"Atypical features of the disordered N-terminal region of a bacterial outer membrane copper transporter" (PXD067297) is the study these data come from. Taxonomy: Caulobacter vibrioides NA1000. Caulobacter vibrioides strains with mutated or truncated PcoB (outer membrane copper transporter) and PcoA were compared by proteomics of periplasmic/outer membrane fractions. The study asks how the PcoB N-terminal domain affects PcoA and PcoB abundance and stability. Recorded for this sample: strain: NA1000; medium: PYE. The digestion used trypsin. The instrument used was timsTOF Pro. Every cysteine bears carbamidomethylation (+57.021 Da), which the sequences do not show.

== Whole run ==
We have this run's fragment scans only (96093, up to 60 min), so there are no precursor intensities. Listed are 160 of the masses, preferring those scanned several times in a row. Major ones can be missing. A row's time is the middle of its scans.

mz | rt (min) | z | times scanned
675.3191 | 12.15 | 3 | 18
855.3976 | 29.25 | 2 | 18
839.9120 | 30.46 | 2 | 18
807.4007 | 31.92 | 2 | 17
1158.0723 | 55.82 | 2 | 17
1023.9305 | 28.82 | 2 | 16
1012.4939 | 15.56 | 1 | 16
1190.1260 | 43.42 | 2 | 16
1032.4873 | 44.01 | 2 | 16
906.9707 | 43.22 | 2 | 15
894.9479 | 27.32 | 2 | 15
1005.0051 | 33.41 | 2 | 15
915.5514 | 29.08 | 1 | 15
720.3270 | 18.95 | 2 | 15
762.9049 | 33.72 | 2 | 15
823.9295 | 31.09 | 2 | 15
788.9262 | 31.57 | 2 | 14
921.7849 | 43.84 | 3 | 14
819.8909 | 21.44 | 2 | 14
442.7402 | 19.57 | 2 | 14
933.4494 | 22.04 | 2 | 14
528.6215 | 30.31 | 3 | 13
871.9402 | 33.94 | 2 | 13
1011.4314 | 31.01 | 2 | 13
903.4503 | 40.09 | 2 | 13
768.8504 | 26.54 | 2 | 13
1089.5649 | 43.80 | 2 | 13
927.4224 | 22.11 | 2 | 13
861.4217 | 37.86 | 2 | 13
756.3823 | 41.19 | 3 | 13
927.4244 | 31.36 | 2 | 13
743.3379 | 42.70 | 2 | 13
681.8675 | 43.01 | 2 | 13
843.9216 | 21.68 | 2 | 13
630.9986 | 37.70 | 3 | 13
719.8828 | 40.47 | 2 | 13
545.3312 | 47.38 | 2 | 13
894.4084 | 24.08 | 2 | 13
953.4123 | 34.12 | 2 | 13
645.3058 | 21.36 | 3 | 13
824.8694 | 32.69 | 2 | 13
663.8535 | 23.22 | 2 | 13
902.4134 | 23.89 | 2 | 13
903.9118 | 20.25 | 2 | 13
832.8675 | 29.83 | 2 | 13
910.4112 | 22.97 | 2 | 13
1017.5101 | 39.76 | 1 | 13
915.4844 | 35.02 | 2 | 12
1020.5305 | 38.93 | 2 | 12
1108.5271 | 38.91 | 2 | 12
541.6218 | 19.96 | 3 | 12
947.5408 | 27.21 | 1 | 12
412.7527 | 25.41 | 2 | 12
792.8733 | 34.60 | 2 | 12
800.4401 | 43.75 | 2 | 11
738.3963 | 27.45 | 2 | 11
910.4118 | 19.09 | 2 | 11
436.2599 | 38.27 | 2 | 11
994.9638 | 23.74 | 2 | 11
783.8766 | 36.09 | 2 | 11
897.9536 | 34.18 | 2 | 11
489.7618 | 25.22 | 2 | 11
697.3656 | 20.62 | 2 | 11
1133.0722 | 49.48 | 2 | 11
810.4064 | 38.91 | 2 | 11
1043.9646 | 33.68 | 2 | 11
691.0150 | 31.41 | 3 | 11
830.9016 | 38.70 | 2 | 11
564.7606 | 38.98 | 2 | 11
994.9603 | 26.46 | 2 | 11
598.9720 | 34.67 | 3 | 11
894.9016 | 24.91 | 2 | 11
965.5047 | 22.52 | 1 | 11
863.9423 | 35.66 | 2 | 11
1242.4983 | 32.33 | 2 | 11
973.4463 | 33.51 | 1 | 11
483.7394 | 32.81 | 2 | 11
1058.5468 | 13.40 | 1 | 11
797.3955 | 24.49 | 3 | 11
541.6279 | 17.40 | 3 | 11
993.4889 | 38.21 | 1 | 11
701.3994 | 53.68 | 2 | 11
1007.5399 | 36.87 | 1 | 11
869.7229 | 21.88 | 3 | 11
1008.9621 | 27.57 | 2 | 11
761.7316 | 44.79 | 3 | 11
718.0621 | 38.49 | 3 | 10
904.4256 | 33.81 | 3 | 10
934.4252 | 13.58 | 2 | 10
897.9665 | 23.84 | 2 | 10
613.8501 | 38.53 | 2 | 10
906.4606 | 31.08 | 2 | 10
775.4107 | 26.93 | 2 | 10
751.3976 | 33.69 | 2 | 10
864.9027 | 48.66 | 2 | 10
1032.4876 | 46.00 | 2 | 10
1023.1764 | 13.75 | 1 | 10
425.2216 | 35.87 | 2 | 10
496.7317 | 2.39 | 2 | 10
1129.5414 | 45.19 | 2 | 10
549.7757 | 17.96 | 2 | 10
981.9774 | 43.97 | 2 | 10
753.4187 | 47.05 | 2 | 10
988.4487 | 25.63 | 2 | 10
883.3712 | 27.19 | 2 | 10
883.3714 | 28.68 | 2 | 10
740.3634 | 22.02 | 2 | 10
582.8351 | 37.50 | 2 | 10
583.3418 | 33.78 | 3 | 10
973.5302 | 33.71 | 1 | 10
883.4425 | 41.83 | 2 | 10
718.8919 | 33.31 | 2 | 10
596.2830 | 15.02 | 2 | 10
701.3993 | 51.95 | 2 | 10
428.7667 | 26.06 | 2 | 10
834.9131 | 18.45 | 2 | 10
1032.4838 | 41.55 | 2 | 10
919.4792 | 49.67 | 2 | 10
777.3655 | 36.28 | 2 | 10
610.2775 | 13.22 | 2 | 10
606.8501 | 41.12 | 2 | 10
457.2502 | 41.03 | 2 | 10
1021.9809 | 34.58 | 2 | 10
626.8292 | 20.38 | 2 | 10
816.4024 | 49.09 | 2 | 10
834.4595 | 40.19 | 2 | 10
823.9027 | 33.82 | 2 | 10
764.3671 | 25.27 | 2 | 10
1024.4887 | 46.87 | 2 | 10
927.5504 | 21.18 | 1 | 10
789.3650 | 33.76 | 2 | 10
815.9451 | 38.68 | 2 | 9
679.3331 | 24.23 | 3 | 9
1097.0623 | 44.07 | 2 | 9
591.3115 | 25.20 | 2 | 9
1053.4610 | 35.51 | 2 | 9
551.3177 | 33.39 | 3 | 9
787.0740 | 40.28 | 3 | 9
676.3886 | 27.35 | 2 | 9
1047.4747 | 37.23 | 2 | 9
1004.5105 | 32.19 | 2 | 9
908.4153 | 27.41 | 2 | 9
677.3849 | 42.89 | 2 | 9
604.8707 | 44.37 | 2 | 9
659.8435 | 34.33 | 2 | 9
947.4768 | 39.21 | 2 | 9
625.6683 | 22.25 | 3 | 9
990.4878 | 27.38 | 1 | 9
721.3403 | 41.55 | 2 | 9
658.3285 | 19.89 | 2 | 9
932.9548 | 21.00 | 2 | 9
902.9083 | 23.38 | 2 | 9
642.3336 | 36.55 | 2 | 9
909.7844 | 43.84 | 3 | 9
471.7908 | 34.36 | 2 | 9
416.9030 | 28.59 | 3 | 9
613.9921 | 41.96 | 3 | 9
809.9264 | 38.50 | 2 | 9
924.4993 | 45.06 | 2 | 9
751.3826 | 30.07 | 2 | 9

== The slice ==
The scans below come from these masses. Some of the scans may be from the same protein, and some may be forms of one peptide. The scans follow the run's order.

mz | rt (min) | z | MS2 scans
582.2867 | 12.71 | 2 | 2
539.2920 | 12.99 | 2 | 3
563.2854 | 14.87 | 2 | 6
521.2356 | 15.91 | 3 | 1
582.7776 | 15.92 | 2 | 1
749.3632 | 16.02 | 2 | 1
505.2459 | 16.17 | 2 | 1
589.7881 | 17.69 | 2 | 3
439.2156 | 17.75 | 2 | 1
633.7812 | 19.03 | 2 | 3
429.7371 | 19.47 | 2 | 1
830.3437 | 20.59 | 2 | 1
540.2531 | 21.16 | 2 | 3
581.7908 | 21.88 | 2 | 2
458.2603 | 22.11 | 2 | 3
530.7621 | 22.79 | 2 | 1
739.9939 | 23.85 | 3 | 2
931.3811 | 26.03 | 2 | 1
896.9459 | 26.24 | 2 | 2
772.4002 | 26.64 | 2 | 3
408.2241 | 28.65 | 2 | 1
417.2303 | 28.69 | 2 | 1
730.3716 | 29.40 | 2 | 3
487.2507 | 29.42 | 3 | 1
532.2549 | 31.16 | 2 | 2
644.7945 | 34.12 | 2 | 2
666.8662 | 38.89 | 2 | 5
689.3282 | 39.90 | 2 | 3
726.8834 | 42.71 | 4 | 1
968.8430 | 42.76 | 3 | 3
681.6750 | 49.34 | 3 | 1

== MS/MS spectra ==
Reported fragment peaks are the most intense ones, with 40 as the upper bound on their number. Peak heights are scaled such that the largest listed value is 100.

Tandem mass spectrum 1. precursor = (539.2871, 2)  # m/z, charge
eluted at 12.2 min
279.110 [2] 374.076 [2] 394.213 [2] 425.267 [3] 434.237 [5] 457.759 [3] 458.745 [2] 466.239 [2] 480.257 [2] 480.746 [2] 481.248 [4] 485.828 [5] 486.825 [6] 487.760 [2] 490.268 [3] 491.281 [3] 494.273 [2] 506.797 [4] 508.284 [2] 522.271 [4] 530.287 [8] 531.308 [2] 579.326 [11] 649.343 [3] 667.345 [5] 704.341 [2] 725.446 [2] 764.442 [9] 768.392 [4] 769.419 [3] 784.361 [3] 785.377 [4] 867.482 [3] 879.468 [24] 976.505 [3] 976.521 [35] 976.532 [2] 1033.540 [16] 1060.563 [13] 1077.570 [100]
Possible sequences: {"TPDGKIYQR": 0.99}
Source protein: Succinate dehydrogenase flavoprotein subunit (CCNA_03642, A0A0H3CCQ9)
Assigned peaks: y(3) = 466.239, y(4) = 579.326, y(6) = 764.442, y(7) = 879.468, y(8) = 976.521, prec-H2O 2+ = 530.287, prec = 1077.570

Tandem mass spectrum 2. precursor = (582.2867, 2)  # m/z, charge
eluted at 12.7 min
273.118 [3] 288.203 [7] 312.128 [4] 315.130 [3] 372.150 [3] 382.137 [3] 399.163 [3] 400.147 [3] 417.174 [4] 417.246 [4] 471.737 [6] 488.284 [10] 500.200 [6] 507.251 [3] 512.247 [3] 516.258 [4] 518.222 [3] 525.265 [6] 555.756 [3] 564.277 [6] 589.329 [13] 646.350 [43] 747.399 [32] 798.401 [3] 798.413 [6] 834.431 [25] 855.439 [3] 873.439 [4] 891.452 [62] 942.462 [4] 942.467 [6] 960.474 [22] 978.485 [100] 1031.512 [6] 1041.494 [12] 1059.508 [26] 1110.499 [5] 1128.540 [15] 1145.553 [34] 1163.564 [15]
Possible sequences: {"NASGSTGTAELR": 0.99}
Source protein: Succinate dehydrogenase flavoprotein subunit (CCNA_03642, A0A0H3CCQ9)
Assigned peaks: y(2) = 288.203, y(3) = 417.246, y(4) = 488.284, y(5) = 589.329, y(6) = 646.350, y(7) = 747.399, y(8) = 834.431, y(9) = 891.452, y(10) = 978.485, y(11) 2+ = 525.265, b(3) = 273.118, b(5) = 417.174, b(6) = 518.222, y(9)-H2O = 873.439, y(10)-H2O = 960.474, y(11)-H2O = 1031.512, y(11)-H2O 2+ = 516.258, b(4)-H2O = 312.128, b(5)-H2O = 399.163, b(5)-NH3 = 400.147, prec = 1163.564

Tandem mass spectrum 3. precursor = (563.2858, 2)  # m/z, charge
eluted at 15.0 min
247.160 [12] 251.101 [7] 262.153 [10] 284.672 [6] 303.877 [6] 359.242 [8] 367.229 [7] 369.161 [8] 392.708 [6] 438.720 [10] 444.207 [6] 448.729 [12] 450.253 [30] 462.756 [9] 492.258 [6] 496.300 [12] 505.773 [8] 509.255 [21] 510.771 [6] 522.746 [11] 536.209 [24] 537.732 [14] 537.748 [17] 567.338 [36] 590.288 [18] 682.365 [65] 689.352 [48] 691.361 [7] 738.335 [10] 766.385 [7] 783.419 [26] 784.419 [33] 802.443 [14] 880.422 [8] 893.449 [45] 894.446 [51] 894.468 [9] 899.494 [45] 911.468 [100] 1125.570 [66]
Possible sequences: {"DVQTDAHLAR": 0.99}
Source protein: Succinate dehydrogenase flavoprotein subunit (CCNA_03642, A0A0H3CCQ9)
Assigned peaks: y(3) = 359.242, y(4) = 496.300, y(5) = 567.338, y(6) = 682.365, y(7) = 783.419, y(8) = 911.468, y(9) 2+ = 505.773, b(4) = 444.207, b(8) = 880.422, y(7)-NH3 = 766.385, y(8)-H2O = 893.449, y(8)-NH3 = 894.446, prec = 1125.570

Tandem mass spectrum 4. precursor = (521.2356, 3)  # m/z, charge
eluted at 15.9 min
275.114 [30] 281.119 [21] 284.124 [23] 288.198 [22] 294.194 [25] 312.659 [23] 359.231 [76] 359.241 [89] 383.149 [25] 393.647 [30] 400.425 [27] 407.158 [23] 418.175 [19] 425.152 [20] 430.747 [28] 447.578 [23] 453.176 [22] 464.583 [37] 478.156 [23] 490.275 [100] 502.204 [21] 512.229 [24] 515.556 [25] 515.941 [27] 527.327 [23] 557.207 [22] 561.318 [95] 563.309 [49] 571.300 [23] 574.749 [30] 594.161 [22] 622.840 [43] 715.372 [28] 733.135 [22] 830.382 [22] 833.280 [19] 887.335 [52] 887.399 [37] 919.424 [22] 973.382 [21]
Possible sequences: {"SAHTCTGDGNAMALR": 0.80, "anything else": 0.20}
Source protein: Succinate dehydrogenase flavoprotein subunit (CCNA_03642, A0A0H3CCQ9), if the peptide is right
Assigned peaks: y(2) = 288.198, y(3) = 359.241, y(4) = 490.275, y(5) = 561.318, b(5) = 557.207, b(9) = 887.335, y(8)-NH3 = 830.382, y(9)-NH3 = 887.399, y(11)-NH3 2+ = 574.749, prec-NH3 3+ = 515.556

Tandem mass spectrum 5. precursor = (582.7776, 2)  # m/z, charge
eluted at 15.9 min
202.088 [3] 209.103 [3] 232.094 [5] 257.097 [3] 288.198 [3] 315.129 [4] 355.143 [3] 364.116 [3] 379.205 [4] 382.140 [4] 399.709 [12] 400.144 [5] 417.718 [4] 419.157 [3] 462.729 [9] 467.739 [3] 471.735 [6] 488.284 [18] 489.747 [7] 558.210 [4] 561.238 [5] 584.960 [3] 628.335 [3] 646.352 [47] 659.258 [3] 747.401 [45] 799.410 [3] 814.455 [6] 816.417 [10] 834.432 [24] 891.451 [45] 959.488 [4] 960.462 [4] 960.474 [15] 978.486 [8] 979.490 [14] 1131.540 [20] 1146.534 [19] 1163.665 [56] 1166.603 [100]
Compared with scan 2, the neutral mass is about 0.98 Da heavier. Recurring here: that scan's y(4), y(6), y(7), y(8), y(9) and y(10).
Possible sequences: {"N(+0.98)ASGSTGTAELR": 0.98}
Source protein: Succinate dehydrogenase flavoprotein subunit (CCNA_03642, A0A0H3CCQ9)
Assigned peaks: y(4) = 488.284, y(6) = 646.352, y(7) = 747.401, y(8) = 834.432, y(8) 2+ = 417.718, y(9) = 891.451, y(10) = 978.486, y(10) 2+ = 489.747, y(6)-H2O = 628.335, y(8)-H2O = 816.417, y(10)-H2O = 960.474, b(5)-H2O = 400.144, b(7)-H2O = 558.210, b(8)-H2O = 659.258, int(SGS) = 232.094

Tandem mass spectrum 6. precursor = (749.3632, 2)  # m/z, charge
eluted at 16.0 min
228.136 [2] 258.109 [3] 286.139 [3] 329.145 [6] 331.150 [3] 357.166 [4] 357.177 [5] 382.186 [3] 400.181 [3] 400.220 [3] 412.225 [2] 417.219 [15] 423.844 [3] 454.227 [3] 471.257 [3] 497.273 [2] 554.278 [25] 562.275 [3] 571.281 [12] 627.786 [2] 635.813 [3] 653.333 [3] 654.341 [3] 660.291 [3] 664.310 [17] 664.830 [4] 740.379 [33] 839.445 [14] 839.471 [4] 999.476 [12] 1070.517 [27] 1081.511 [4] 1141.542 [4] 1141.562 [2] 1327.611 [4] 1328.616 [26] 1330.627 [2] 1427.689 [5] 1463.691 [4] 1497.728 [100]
Possible sequences: {"AVGEAACVSVHGANR": 0.99}
Source protein: Succinate dehydrogenase flavoprotein subunit (CCNA_03642, A0A0H3CCQ9)
Assigned peaks: y(4) = 417.219, y(5) = 554.278, y(7) = 740.379, y(8) = 839.445, y(9) = 999.476, y(10) = 1070.517, y(11) = 1141.562, y(11) 2+ = 571.281, y(12) 2+ = 635.813, y(13) = 1327.611, y(13) 2+ = 664.310, b(3) = 228.136, b(4) = 357.177, b(11) = 1081.511, y(11)-H2O 2+ = 562.275, prec = 1497.728, int(GEA) = 258.109, int(VGE) = 286.139, int(GEAA) = 329.145

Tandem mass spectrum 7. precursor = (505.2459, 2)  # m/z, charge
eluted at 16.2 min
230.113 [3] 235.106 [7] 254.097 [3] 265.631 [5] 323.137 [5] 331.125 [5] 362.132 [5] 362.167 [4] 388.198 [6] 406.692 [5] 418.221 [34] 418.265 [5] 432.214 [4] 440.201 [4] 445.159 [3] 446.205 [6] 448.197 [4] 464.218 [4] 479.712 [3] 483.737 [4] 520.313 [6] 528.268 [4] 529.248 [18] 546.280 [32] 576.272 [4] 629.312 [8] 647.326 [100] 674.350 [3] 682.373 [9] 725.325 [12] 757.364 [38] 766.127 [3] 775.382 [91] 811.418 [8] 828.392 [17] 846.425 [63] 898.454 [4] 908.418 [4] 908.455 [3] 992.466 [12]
Possible sequences: {"YAQTQGWR": 0.99}
Source protein: Peptide chain release factor 1 (prfA, Q9A9V5)
Assigned peaks: y(3) = 418.221, y(4) = 546.280, y(5) = 647.326, y(6) = 775.382, y(6) 2+ = 388.198, y(7) = 846.425, b(2) = 235.106, b(4) = 464.218, y(4)-H2O = 528.268, y(4)-NH3 = 529.248, y(5)-H2O = 629.312, y(6)-H2O = 757.364, b(4)-H2O = 446.205, int(QT) = 230.113

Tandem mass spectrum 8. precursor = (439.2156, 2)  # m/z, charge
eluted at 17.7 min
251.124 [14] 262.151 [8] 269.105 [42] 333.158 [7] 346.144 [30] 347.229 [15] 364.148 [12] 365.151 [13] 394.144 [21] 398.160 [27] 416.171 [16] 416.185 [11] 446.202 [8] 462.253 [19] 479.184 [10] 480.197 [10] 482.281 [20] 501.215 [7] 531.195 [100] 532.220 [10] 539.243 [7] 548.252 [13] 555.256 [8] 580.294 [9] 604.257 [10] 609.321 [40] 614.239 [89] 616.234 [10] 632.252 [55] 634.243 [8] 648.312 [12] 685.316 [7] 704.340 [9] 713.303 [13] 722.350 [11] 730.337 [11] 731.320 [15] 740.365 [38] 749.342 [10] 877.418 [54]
Possible sequences: {"HMFDTVK": 0.99}
Source protein: Succinate dehydrogenase flavoprotein subunit (CCNA_03642, A0A0H3CCQ9)
Assigned peaks: y(3) = 347.229, y(4) = 462.253, y(5) = 609.321, y(6) = 740.365, b(2) = 269.105, b(3) = 416.171, b(4) = 531.195, b(5) = 632.252, b(6) = 731.320, y(6)-H2O = 722.350, b(3)-H2O = 398.160, b(5)-H2O = 614.239, b(6)-H2O = 713.303, prec = 877.418, int(FDT) = 364.148, int(MFD) = 394.144

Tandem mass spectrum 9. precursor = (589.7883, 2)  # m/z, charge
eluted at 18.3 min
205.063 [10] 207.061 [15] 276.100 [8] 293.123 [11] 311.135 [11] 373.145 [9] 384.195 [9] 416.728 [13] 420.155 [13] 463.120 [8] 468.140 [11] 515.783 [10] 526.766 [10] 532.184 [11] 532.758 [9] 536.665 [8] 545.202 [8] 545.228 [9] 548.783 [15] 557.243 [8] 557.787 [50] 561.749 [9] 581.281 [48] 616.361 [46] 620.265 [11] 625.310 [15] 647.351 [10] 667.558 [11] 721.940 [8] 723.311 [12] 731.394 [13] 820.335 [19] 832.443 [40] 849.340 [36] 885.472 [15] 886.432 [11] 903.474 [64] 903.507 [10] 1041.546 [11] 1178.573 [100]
Possible sequences: {"M(+15.99)GAATDGAEIVK": 0.90}
Source protein: Peptide chain release factor 1 (prfA, Q9A9V5)
Assigned peaks: y(6) = 616.361, y(7) = 731.394, y(8) = 832.443, y(8) 2+ = 416.728, y(9) = 903.474, b(2) = 205.063, b(3) = 276.100, y(9)-H2O = 885.472, b(6)-H2O = 545.202, prec-CH4SO 2+ = 557.787, prec-NH3 2+ = 581.281, prec = 1178.573

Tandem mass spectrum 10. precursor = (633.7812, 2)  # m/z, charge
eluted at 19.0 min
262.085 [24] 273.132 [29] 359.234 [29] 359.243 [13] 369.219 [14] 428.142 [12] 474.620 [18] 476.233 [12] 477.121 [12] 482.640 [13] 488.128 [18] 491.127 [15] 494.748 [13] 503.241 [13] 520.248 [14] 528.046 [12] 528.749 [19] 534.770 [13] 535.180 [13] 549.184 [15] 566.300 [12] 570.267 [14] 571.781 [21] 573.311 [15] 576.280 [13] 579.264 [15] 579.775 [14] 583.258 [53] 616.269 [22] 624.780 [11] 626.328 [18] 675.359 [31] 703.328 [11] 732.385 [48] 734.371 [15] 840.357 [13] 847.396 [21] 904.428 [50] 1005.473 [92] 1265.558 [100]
Possible sequences: {"TCTGDGNAMALR": 0.99}
Source protein: Succinate dehydrogenase flavoprotein subunit (CCNA_03642, A0A0H3CCQ9)
Assigned peaks: y(3) = 359.243, y(6) = 675.359, y(7) = 732.385, y(9) = 904.428, y(10) = 1005.473, y(10) 2+ = 503.241, y(11) 2+ = 583.258, b(2) = 262.085, b(5) = 535.180, prec-H2O 2+ = 624.780

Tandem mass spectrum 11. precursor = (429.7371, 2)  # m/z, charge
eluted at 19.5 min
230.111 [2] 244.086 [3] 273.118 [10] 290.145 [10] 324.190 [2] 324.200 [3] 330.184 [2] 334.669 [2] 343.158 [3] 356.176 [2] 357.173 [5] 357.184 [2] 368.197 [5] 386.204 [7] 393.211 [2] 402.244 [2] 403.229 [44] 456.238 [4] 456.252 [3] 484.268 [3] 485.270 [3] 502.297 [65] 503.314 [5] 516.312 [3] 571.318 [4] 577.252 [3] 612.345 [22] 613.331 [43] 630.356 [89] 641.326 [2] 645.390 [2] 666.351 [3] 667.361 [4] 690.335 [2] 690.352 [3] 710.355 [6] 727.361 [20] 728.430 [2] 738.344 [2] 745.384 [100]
Possible sequences: {"LDQVLDR": 0.99}
Source protein: Peptide chain release factor 1 (prfA, Q9A9V5)
Assigned peaks: y(2) = 290.145, y(3) = 403.229, y(4) = 502.297, y(5) = 630.356, y(6) = 745.384, b(3) = 357.173, b(4) = 456.252, y(2)-NH3 = 273.118, y(3)-NH3 = 386.204, y(4)-NH3 = 485.270, y(5)-H2O = 612.345, y(5)-NH3 = 613.331, y(6)-H2O = 727.361, b(6)-H2O = 666.351, int(DQV) = 343.158

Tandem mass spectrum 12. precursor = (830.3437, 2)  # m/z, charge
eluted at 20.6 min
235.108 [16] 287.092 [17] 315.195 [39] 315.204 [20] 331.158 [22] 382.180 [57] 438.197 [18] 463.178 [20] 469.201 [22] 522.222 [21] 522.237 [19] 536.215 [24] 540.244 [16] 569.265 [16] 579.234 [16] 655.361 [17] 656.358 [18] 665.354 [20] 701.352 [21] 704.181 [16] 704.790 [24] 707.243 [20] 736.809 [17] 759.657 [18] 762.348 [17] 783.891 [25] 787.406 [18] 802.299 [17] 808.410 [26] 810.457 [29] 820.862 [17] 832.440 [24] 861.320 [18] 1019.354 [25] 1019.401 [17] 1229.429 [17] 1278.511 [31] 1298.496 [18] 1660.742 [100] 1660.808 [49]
Possible sequences: {"AYFSATSAHTCTGDGN": 0.80, "anything else": 0.20}
Source protein: Succinate dehydrogenase flavoprotein subunit (CCNA_03642, A0A0H3CCQ9), if the peptide is right
Assigned peaks: y(5) = 463.178, y(8) = 861.320, y(10) = 1019.401, y(13) = 1278.511, b(2) = 235.108, b(3) = 382.180, b(4) = 469.201, b(5) = 540.244, y(7)-NH3 = 707.243, b(5)-H2O = 522.237

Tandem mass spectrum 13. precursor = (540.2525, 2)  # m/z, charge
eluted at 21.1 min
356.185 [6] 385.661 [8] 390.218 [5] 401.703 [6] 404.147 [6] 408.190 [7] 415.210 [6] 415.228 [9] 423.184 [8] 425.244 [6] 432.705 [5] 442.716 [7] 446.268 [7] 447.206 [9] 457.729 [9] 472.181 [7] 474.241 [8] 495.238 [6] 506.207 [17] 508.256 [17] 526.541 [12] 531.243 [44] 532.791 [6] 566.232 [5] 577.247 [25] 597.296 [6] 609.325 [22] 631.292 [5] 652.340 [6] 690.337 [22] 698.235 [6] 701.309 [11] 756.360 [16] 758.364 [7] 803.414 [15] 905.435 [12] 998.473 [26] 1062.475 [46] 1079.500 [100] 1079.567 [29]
Possible sequences: {"WHM(+15.99)FDTVK": 0.85, "EM(+15.99)ILADDEK": 0.05}
Source protein: Succinate dehydrogenase flavoprotein subunit (CCNA_03642, A0A0H3CCQ9)
Assigned peaks, taking the likeliest candidate: y(5) = 609.325, y(6) = 756.360, y(7) 2+ = 447.206, y(7)-CH4SO 2+ = 415.210, prec-CH4SO 2+ = 508.256, prec-H2O 2+ = 531.243, prec = 1079.500

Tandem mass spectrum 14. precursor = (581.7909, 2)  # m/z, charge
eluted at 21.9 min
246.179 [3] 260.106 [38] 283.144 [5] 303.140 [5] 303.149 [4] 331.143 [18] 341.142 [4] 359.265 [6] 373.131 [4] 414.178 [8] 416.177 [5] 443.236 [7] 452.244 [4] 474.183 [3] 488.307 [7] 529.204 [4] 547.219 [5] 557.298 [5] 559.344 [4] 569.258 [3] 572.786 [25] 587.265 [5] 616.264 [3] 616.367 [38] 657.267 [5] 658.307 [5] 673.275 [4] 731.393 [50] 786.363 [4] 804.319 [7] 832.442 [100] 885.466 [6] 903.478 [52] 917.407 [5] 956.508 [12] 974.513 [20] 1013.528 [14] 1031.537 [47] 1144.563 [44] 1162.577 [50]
Compared with scan 9, the neutral mass is about 15.99 Da lighter. The peaks in common include that scan's y(6), y(7), y(8) and y(9). Moved by the same mass: that scan's b(3) to 260.106.
Possible sequences: {"MGAATDGAEIVK": 0.99}
Source protein: Peptide chain release factor 1 (prfA, Q9A9V5)
Assigned peaks: y(2) = 246.179, y(3) = 359.265, y(4) = 488.307, y(5) = 559.344, y(6) = 616.367, y(7) = 731.393, y(8) = 832.442, y(9) = 903.478, y(9) 2+ = 452.244, y(10) = 974.513, y(11) = 1031.537, b(3) = 260.106, b(4) = 331.143, b(6) = 547.219, b(9) = 804.319, b(10) = 917.407, y(9)-H2O = 885.466, y(9)-H2O 2+ = 443.236, y(10)-H2O = 956.508, y(11)-H2O = 1013.528, b(5)-H2O = 414.178, b(6)-H2O = 529.204, b(8)-H2O = 657.267, a(4) = 303.149, prec-H2O 2+ = 572.786, prec = 1162.577

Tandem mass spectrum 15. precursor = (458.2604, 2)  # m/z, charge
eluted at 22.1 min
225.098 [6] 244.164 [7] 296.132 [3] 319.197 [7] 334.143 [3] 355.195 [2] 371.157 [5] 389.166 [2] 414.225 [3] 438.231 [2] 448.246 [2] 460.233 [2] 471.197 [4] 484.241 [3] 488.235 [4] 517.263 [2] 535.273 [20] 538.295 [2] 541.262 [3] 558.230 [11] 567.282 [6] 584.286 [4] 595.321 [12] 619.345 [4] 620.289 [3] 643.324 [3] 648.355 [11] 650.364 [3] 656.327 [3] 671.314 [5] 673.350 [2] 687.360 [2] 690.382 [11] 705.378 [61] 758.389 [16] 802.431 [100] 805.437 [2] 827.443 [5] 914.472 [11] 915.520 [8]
Possible sequences: {"LPGISETAK": 0.99}
Source protein: Succinate dehydrogenase flavoprotein subunit (CCNA_03642, A0A0H3CCQ9)
Assigned peaks: y(3) = 319.197, y(5) = 535.273, y(6) = 648.355, y(7) = 705.378, y(8) = 802.431, y(5)-H2O = 517.263, prec = 915.520, int(PGIS) = 355.195, int(SETA) = 389.166, int(PGISE) = 484.241
Probable second peptide in the scan: SHAFDLPK (2+), giving b(2) = 225.098, y(2) = 244.164, b(5) = 558.230, y(5) = 619.345, b(6) = 671.314, y(6) = 690.382, y(7) = 827.443

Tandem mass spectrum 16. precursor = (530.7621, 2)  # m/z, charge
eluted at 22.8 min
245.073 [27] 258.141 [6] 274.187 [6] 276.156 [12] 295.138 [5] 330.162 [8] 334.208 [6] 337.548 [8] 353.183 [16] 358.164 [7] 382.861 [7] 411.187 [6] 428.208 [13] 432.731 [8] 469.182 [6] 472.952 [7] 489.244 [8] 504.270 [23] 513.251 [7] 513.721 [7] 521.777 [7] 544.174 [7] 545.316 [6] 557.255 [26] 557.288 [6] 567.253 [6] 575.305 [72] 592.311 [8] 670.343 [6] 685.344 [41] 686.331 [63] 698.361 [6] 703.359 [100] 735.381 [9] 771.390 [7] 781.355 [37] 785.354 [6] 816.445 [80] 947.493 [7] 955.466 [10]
Possible sequences: {"DEIQALDEK": 0.99}
Source protein: Peptide chain release factor 1 (prfA, Q9A9V5)
Assigned peaks: y(2) = 276.156, y(4) = 504.270, y(5) = 575.305, y(6) = 703.359, y(7) = 816.445, b(2) = 245.073, b(3) = 358.164, b(5) = 557.255, b(6) = 670.343, b(7) = 785.354, y(2)-H2O = 258.141, y(5)-H2O = 557.288, y(6)-H2O = 685.344, y(6)-NH3 = 686.331, a(3) = 330.162

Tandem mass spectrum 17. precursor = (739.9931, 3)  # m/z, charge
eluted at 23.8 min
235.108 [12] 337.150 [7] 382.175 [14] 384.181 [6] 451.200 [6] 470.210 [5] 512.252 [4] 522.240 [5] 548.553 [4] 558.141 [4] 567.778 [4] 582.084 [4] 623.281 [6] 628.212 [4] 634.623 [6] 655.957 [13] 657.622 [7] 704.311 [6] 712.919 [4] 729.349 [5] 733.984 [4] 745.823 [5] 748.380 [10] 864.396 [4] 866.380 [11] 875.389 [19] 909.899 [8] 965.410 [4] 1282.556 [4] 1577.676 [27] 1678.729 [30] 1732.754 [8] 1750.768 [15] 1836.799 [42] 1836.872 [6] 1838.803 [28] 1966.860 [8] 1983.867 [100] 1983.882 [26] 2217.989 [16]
Possible sequences: {"AYFSATSAHTCTGDGNAM(+15.99)ALR": 0.90}
Source protein: Succinate dehydrogenase flavoprotein subunit (CCNA_03642, A0A0H3CCQ9)
Assigned peaks: y(7) = 748.380, y(12) = 1282.556, y(14) 2+ = 745.823, y(15) = 1577.676, y(16) = 1678.729, y(17) 2+ = 875.389, y(18) = 1836.799, y(19) = 1983.867, b(2) = 235.108, b(3) = 382.175, y(17)-NH3 = 1732.754, y(17)-H2O 2+ = 866.380, y(18)-H2O 2+ = 909.899, y(19)-NH3 = 1966.860, b(4)-H2O = 451.200, b(5)-H2O = 522.240, b(6)-H2O = 623.281, prec-H2O 3+ = 733.984

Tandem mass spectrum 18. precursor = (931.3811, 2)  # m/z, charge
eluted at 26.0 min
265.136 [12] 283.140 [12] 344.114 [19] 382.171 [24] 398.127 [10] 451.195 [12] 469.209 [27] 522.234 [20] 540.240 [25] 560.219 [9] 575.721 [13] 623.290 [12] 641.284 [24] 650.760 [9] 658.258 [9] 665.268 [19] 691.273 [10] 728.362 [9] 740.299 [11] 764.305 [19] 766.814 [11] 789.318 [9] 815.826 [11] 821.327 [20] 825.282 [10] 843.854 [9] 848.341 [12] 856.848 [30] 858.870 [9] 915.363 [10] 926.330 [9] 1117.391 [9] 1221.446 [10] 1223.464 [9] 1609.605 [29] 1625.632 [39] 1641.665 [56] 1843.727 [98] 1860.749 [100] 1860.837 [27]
Compared with scan 17, the neutral mass is about 356.21 Da lighter. The peaks in common include that scan's b(3). Shifted by that mass: scan 17's y(12) to 926.330 (y(9) here), y(15) to 1221.446 (y(12) here).
Possible sequences: {"AYFSATSAHTCTGDGNAM": 0.99}
Source protein: Succinate dehydrogenase flavoprotein subunit (CCNA_03642, A0A0H3CCQ9)
Assigned peaks: y(7) = 665.268, y(8) = 825.282, y(9) = 926.330, y(12) = 1221.446, b(3) = 382.171, b(4) = 469.209, b(5) = 540.240, b(6) = 641.284, b(15) 2+ = 764.305, b(16) = 1641.665, b(16) 2+ = 821.327, b(17) 2+ = 856.848, y(11)-NH3 = 1117.391, y(16)-H2O = 1609.605, b(4)-H2O = 451.195, b(5)-H2O = 522.234, b(6)-H2O = 623.290, b(17)-NH3 2+ = 848.341

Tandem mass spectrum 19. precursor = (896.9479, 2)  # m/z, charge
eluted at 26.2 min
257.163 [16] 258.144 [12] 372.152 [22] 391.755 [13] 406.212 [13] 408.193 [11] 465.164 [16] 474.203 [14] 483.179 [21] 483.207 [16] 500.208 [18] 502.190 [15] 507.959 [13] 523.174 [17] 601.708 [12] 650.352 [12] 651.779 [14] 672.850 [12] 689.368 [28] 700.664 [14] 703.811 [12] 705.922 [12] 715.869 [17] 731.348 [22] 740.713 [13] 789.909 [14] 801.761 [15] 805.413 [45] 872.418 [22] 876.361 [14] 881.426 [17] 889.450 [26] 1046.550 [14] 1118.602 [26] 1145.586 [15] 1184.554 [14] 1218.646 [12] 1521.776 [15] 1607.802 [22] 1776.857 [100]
Compared with scan 2, the neutral mass is about 629.32 Da heavier. Moved by the same mass: that scan's y(3) to 1046.550 (y(8) here), y(5) to 1218.646 (y(10) here), y(10) to 1607.802 (y(15) here).
Possible sequences: {"NASGSTGTAELRLEMQK": 0.90}
Source protein: Succinate dehydrogenase flavoprotein subunit (CCNA_03642, A0A0H3CCQ9)
Assigned peaks: y(3) = 406.212, y(8) = 1046.550, y(10) = 1218.646, y(15) = 1607.802, b(10) = 876.361, y(2)-NH3 = 258.144, b(6)-H2O = 500.208

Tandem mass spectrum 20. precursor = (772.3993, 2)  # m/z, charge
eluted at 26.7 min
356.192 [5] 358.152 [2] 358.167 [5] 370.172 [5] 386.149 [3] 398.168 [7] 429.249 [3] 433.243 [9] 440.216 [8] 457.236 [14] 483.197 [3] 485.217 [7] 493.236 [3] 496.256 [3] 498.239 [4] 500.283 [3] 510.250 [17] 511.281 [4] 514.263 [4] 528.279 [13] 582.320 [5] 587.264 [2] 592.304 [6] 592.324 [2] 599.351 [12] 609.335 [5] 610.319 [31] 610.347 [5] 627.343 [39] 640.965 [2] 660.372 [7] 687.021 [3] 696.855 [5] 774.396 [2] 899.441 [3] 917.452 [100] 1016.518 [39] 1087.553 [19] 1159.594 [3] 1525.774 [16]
Possible sequences: {"GLTNAAVPCGAVAASGK": 0.90}
Source protein: Omega-aminotransferase (aptA, Q9A3Q9)
Assigned peaks: y(5) = 433.243, y(8) = 660.372, y(10) = 917.452, y(11) = 1016.518, y(12) = 1087.553, b(5) = 457.236, b(6) = 528.279, b(7) = 627.343, y(10)-H2O = 899.441, b(5)-NH3 = 440.216, b(7)-H2O = 609.335, b(7)-NH3 = 610.319, a(5) = 429.249, a(6) = 500.283, a(7) = 599.351, int(NAAV) = 356.192, int(PCGA) = 386.149, int(PCGAV) = 485.217

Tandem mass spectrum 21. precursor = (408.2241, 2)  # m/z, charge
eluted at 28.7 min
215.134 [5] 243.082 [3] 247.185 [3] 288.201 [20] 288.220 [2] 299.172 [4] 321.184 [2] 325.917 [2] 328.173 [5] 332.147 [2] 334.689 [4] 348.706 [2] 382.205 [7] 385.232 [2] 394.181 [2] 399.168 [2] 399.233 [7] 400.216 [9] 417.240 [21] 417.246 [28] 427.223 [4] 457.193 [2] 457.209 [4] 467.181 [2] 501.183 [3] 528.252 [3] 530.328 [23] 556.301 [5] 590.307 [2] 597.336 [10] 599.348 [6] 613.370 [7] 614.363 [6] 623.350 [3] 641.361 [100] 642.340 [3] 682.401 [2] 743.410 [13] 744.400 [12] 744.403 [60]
Possible sequences: {"AMT(-18.01)IEIR": 0.90}
Source protein: Succinate dehydrogenase flavoprotein subunit (CCNA_03642, A0A0H3CCQ9)
Assigned peaks: y(2) = 288.201, y(3) = 417.246, y(4) = 530.328, y(5) = 613.370, y(6) = 744.403, b(5) = 528.252, y(3)-H2O = 399.233, y(3)-NH3 = 400.216, int(MT(-18.01)IE) = 457.209

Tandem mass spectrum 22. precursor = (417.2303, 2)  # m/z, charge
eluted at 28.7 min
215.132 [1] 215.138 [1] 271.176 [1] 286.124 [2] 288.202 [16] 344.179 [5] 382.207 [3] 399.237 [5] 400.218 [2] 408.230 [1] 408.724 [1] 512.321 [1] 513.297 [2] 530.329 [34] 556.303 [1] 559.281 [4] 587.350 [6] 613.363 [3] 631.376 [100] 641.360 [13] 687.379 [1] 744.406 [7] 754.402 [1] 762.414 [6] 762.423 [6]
Against scan 21, the neutral mass is about 18.01 Da heavier. The peaks in common include that scan's y(2) and y(4). Moved by the same mass: scan 21's y(5) to 631.376, y(6) to 762.414.
Possible sequences: {"AMTIEIR": 0.99}
Source protein: Succinate dehydrogenase flavoprotein subunit (CCNA_03642, A0A0H3CCQ9)
Assigned peaks: y(2) = 288.202, y(4) = 530.329, y(5) = 631.376, y(6) = 762.414, y(2)-NH3 = 271.176, y(3)-H2O = 399.237, y(3)-NH3 = 400.218, y(4)-H2O = 512.321, y(4)-NH3 = 513.297, y(5)-H2O = 613.363, y(6)-H2O = 744.406, b(3)-H2O = 286.124, prec-H2O 2+ = 408.230, prec-NH3 2+ = 408.724, int(TI) = 215.138, int(TIE) = 344.179

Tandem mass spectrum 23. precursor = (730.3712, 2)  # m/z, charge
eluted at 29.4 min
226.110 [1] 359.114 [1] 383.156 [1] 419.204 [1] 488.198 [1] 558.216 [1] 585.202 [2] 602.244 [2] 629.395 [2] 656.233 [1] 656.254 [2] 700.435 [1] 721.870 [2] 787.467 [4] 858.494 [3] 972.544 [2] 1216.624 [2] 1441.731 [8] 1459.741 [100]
Possible sequences: {"DKDENASAILEVR": 0.99}
Source protein: Peptide chain release factor 1 (prfA, Q9A9V5)
Assigned peaks: y(5) = 629.395, y(6) = 700.435, y(7) = 787.467, y(8) = 858.494, y(9) = 972.544, y(11) = 1216.624, b(4) = 488.198, b(5) = 602.244, b(6)-NH3 = 656.254, prec-NH3 2+ = 721.870, prec = 1459.741

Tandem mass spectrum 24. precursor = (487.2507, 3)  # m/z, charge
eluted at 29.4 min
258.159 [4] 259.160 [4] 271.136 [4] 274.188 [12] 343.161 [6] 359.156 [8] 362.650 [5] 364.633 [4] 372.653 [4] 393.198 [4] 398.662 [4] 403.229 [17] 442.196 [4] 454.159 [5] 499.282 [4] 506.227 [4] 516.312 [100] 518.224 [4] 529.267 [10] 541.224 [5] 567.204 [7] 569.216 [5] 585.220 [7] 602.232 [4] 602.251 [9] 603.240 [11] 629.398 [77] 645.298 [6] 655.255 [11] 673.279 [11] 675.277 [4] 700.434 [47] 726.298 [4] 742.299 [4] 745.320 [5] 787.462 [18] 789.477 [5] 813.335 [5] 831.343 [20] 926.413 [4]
The same neutral mass as scan 23, in a different charge state and at about the same time. The peaks in common include that scan's b(5), y(5), y(6) and y(7).
Possible sequences: {"DKDENASAILEVR": 0.99}
Source protein: Peptide chain release factor 1 (prfA, Q9A9V5)
Assigned peaks: y(2) = 274.188, y(3) = 403.229, y(4) = 516.312, y(5) = 629.398, y(6) = 700.434, y(7) = 787.462, b(3) = 359.156, b(5) = 602.232, b(6) = 673.279, b(8) = 831.343, b(10) 2+ = 529.267, y(4)-NH3 = 499.282, b(5)-NH3 = 585.220, b(7)-H2O = 742.299, b(8)-H2O = 813.335, b(9)-H2O = 926.413

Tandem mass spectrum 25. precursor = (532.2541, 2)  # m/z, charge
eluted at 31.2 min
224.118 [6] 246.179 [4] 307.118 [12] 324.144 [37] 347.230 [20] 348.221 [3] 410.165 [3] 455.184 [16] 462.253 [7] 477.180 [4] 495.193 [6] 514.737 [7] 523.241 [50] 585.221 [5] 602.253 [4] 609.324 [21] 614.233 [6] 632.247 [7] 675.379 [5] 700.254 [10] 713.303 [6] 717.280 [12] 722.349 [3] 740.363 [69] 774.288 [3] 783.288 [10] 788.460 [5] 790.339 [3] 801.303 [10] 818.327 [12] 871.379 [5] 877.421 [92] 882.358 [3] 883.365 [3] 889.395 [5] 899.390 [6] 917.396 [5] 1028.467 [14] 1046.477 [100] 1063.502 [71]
Relative to scan 8, the neutral mass is about 186.08 Da heavier. Shared peaks include that scan's y(3), y(4), y(5) and y(6). Shifted by that mass: scan 8's b(2) to 455.184 (b(3) here), b(3) to 602.253 (b(4) here), b(4) to 717.280 (b(5) here), b(5) to 818.327 (b(6) here), b(6) to 917.396 (b(7) here).
Possible sequences: {"WHMFDTVK": 0.99}
Source protein: Succinate dehydrogenase flavoprotein subunit (CCNA_03642, A0A0H3CCQ9)
Assigned peaks: y(2) = 246.179, y(3) = 347.230, y(4) = 462.253, y(5) = 609.324, y(6) = 740.363, y(7) = 877.421, b(2) = 324.144, b(3) = 455.184, b(4) = 602.253, b(5) = 717.280, b(6) = 818.327, b(7) = 917.396, y(6)-H2O = 722.349, b(7)-H2O = 899.390, a(7) = 889.395, prec = 1063.502, int(MFDT) = 495.193

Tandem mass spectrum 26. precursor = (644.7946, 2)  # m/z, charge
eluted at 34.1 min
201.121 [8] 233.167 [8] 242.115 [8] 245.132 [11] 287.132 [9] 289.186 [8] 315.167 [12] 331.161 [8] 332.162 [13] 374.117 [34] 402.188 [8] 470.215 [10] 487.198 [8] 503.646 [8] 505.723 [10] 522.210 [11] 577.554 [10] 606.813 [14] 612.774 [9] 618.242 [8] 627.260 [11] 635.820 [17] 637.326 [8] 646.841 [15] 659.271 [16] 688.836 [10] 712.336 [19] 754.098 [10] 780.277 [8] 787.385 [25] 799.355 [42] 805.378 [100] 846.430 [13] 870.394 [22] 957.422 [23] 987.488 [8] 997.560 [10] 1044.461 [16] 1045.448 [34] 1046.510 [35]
Possible sequences: {"MLSSASGMWYR": 0.99}
Source protein: Omega-aminotransferase (aptA, Q9A3Q9)
Assigned peaks: y(5) = 712.336, y(6) = 799.355, y(7) = 870.394, y(8) = 957.422, y(9) = 1044.461, b(2) = 245.132, b(3) = 332.162, y(8)-H2O 2+ = 470.215

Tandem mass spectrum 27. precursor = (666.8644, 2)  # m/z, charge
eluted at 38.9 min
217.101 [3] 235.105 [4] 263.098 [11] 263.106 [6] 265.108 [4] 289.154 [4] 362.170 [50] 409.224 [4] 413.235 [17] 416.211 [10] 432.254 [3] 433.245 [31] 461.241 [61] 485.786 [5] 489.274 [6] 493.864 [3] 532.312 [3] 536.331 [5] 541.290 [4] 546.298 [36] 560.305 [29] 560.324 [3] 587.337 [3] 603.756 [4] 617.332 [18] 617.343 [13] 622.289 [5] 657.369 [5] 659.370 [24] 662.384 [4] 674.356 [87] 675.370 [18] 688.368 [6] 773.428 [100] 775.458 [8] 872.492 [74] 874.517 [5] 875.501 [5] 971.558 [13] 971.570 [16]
Possible sequences: {"FDVVVVGAGGSGLR": 0.99}
Source protein: Succinate dehydrogenase flavoprotein subunit (CCNA_03642, A0A0H3CCQ9)
Assigned peaks: y(4) = 432.254, y(5) = 489.274, y(6) = 546.298, y(7) = 617.332, y(8) = 674.356, y(9) = 773.428, y(10) = 872.492, y(11) = 971.558, b(2) = 263.106, b(3) = 362.170, b(4) = 461.241, b(5) = 560.305, b(6) = 659.370, a(2) = 235.105, a(4) = 433.245, a(5) = 532.312, int(DVVV) = 413.235

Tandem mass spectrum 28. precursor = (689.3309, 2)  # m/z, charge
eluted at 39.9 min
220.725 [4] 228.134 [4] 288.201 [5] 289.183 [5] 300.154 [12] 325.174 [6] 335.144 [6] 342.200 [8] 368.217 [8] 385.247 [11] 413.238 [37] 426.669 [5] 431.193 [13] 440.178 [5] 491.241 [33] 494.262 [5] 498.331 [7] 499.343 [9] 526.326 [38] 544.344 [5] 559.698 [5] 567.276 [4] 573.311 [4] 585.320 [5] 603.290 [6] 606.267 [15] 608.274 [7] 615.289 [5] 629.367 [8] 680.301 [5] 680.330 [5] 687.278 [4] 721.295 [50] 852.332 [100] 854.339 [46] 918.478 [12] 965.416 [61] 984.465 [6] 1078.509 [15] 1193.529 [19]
Possible sequences: {"ALDLIMDDGVCR": 0.99}
Source protein: Succinate dehydrogenase flavoprotein subunit (CCNA_03642, A0A0H3CCQ9)
Assigned peaks: y(2) = 335.144, y(4) = 491.241, y(5) = 606.267, y(6) = 721.295, y(7) = 852.332, y(7) 2+ = 426.669, y(8) = 965.416, y(9) = 1078.509, y(10) = 1193.529, b(3) = 300.154, b(4) = 413.238, b(5) = 526.326, a(4) = 385.247, a(5) = 498.331, prec-H2O 2+ = 680.330, int(LDL) = 342.200

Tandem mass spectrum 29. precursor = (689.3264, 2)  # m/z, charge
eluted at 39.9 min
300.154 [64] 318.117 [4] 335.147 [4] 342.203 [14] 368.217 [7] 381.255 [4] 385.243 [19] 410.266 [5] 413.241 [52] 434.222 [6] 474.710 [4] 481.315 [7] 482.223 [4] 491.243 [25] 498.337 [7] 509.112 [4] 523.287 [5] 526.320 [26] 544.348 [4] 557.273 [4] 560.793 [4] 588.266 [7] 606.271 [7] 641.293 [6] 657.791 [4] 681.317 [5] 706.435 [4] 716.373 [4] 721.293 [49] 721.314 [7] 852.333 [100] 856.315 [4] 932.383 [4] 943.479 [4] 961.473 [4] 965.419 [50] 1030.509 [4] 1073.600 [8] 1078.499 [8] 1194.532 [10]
Same precursor as scan 28 and at about the same time. The peaks in common include that scan's b(5), y(2), y(4), y(5), y(6), y(7), y(8) and y(9).
Possible sequences: {"ALDLIMDDGVCR": 0.99}
Source protein: Succinate dehydrogenase flavoprotein subunit (CCNA_03642, A0A0H3CCQ9)
Assigned peaks: y(2) = 335.147, y(3) = 434.222, y(4) = 491.243, y(5) = 606.271, y(6) = 721.293, y(7) = 852.333, y(8) = 965.419, y(9) = 1078.499, b(3) = 300.154, b(4) = 413.241, b(5) = 526.320, y(2)-NH3 = 318.117, y(5)-H2O = 588.266, a(4) = 385.243, int(LDL) = 342.203

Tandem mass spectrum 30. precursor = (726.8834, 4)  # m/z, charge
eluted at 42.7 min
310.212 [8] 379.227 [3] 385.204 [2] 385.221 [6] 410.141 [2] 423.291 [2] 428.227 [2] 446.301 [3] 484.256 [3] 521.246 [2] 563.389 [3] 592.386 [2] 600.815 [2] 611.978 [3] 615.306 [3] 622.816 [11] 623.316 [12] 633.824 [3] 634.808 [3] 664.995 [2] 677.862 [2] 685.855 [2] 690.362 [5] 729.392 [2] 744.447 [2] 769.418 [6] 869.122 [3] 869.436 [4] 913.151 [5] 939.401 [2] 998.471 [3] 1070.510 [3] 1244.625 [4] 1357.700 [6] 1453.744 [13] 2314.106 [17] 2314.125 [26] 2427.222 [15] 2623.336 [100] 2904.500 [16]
Possible sequences: {"APIPVLPTVHYNMGGIPTNYHGEVVTK": 0.90}
Source protein: Succinate dehydrogenase flavoprotein subunit (CCNA_03642, A0A0H3CCQ9)
Assigned peaks: y(4) = 446.301, y(7) = 769.418, y(7) 2+ = 385.221, y(11) = 1244.625, y(11) 2+ = 622.816, y(12) = 1357.700, y(21) = 2314.125, y(22) = 2427.222, y(24) = 2623.336, b(4) = 379.227, y(14)-H2O = 1453.744, prec = 2904.500, int(IPV) = 310.212, y(11) 2+ isotope = 623.316

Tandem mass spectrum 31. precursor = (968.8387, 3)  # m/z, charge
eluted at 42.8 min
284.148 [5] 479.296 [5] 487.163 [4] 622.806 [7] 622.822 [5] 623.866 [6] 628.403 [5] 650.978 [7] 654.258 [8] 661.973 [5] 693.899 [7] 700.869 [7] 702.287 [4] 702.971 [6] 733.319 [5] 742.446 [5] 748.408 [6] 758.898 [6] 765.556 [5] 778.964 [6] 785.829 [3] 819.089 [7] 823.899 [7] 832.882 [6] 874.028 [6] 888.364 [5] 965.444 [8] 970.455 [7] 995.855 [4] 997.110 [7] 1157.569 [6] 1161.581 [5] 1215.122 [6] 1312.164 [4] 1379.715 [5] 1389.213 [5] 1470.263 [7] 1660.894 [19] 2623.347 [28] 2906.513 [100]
Possible sequences: {"APIPVLPTVHYNMGGIPTNYHGEVVTK": 0.60, "anything else": 0.40}
Source protein: Succinate dehydrogenase flavoprotein subunit (CCNA_03642, A0A0H3CCQ9), if the peptide is right
Assigned peaks: y(11) 2+ = 622.822, y(21) 2+ = 1157.569, y(24) = 2623.347, y(24) 2+ = 1312.164, b(16) = 1660.894, b(26) 2+ = 1379.715

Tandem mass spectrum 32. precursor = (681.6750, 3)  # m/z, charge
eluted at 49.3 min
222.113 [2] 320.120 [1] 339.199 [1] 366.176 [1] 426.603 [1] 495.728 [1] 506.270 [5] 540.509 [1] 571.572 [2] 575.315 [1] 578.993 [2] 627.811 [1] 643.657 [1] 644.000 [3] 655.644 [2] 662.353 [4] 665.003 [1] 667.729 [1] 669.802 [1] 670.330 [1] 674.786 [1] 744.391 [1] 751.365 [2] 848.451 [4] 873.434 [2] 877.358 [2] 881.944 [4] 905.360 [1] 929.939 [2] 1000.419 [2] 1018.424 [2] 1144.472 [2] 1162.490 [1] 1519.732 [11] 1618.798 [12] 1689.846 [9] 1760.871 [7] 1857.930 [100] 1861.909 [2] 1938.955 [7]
Possible sequences: {"NAPAAVYELEHWGVPFSR": 0.90}
Source protein: Succinate dehydrogenase flavoprotein subunit (CCNA_03642, A0A0H3CCQ9)
Assigned peaks: y(4) = 506.270, y(6) = 662.353, y(7) = 848.451, y(12) = 1519.732, y(13) = 1618.798, y(14) = 1689.846, y(15) = 1760.871, y(16) = 1857.930, y(17) 3+ = 643.657, y(12)-H2O 2+ = 751.365, b(7)-NH3 = 670.330, int(PAAV) = 339.199

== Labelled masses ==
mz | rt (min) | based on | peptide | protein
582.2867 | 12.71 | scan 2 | NASGSTGTAELR | Succinate dehydrogenase flavoprotein subunit (A0A0H3CCQ9)
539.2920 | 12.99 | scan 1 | TPDGKIYQR | Succinate dehydrogenase flavoprotein subunit (A0A0H3CCQ9)
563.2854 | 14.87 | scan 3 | DVQTDAHLAR | Succinate dehydrogenase flavoprotein subunit (A0A0H3CCQ9)
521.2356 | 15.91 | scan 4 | SAHTCTGDGNAMALR (uncertain) | Succinate dehydrogenase flavoprotein subunit (A0A0H3CCQ9), if the peptide is right
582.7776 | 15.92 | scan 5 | N(+0.98)ASGSTGTAELR | Succinate dehydrogenase flavoprotein subunit (A0A0H3CCQ9)
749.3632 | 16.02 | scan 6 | AVGEAACVSVHGANR | Succinate dehydrogenase flavoprotein subunit (A0A0H3CCQ9)
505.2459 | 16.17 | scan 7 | YAQTQGWR | prfA
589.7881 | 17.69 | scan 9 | M(+15.99)GAATDGAEIVK | prfA
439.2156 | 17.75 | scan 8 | HMFDTVK | Succinate dehydrogenase flavoprotein subunit (A0A0H3CCQ9)
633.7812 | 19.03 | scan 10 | TCTGDGNAMALR | Succinate dehydrogenase flavoprotein subunit (A0A0H3CCQ9)
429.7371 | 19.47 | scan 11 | LDQVLDR | prfA
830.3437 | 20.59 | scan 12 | AYFSATSAHTCTGDGN (uncertain) | Succinate dehydrogenase flavoprotein subunit (A0A0H3CCQ9), if the peptide is right
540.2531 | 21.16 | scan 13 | WHM(+15.99)FDTVK | Succinate dehydrogenase flavoprotein subunit (A0A0H3CCQ9)
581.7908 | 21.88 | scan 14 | MGAATDGAEIVK | prfA
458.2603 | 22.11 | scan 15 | LPGISETAK | Succinate dehydrogenase flavoprotein subunit (A0A0H3CCQ9)
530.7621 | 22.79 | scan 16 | DEIQALDEK | prfA
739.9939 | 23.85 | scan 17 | AYFSATSAHTCTGDGNAM(+15.99)ALR | Succinate dehydrogenase flavoprotein subunit (A0A0H3CCQ9)
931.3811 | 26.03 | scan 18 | AYFSATSAHTCTGDGNAM | Succinate dehydrogenase flavoprotein subunit (A0A0H3CCQ9)
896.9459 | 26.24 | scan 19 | NASGSTGTAELRLEMQK | Succinate dehydrogenase flavoprotein subunit (A0A0H3CCQ9)
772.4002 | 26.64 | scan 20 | GLTNAAVPCGAVAASGK | aptA
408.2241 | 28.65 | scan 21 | AMT(-18.01)IEIR | Succinate dehydrogenase flavoprotein subunit (A0A0H3CCQ9)
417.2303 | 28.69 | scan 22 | AMTIEIR | Succinate dehydrogenase flavoprotein subunit (A0A0H3CCQ9)
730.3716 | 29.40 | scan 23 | DKDENASAILEVR | prfA
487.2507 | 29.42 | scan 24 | DKDENASAILEVR | prfA
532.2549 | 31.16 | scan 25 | WHMFDTVK | Succinate dehydrogenase flavoprotein subunit (A0A0H3CCQ9)
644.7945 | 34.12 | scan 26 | MLSSASGMWYR | aptA
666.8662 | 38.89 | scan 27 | FDVVVVGAGGSGLR | Succinate dehydrogenase flavoprotein subunit (A0A0H3CCQ9)
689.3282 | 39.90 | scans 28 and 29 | ALDLIMDDGVCR | Succinate dehydrogenase flavoprotein subunit (A0A0H3CCQ9)
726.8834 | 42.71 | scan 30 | APIPVLPTVHYNMGGIPTNYHGEVVTK | Succinate dehydrogenase flavoprotein subunit (A0A0H3CCQ9)
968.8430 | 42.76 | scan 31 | APIPVLPTVHYNMGGIPTNYHGEVVTK (uncertain) | Succinate dehydrogenase flavoprotein subunit (A0A0H3CCQ9), if the peptide is right
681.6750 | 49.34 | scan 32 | NAPAAVYELEHWGVPFSR | Succinate dehydrogenase flavoprotein subunit (A0A0H3CCQ9)

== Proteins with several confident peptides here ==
- Scans 1, 2, 3, 5, 6, 8, 10, 13, 15, 17, 18, 19, 21, 22, 25, 27, 28, 29, 30 and 32: 16 peptides of Succinate dehydrogenase flavoprotein subunit (CCNA_03642, A0A0H3CCQ9). These scans cover residues 11-24, 70-77, 94-120, 169-180, 210-230, 294-300, 328-336, 346-372, 386-400, 435-444 and 450-466 of its 595 residues. Scans 4, 12 and 31 may belong here too.
- Scans 7, 9, 11, 14, 16, 23 and 24: 5 peptides of Peptide chain release factor 1 (prfA, Q9A9V5). These scans cover residues 8-14, 22-33, 76-84, 100-112 and 134-141 of its 356 residues.
- Scans 20 and 26: 2 peptides of Omega-aminotransferase (aptA, Q9A3Q9). These scans cover residues 28-38 and 282-298 of its 439 residues.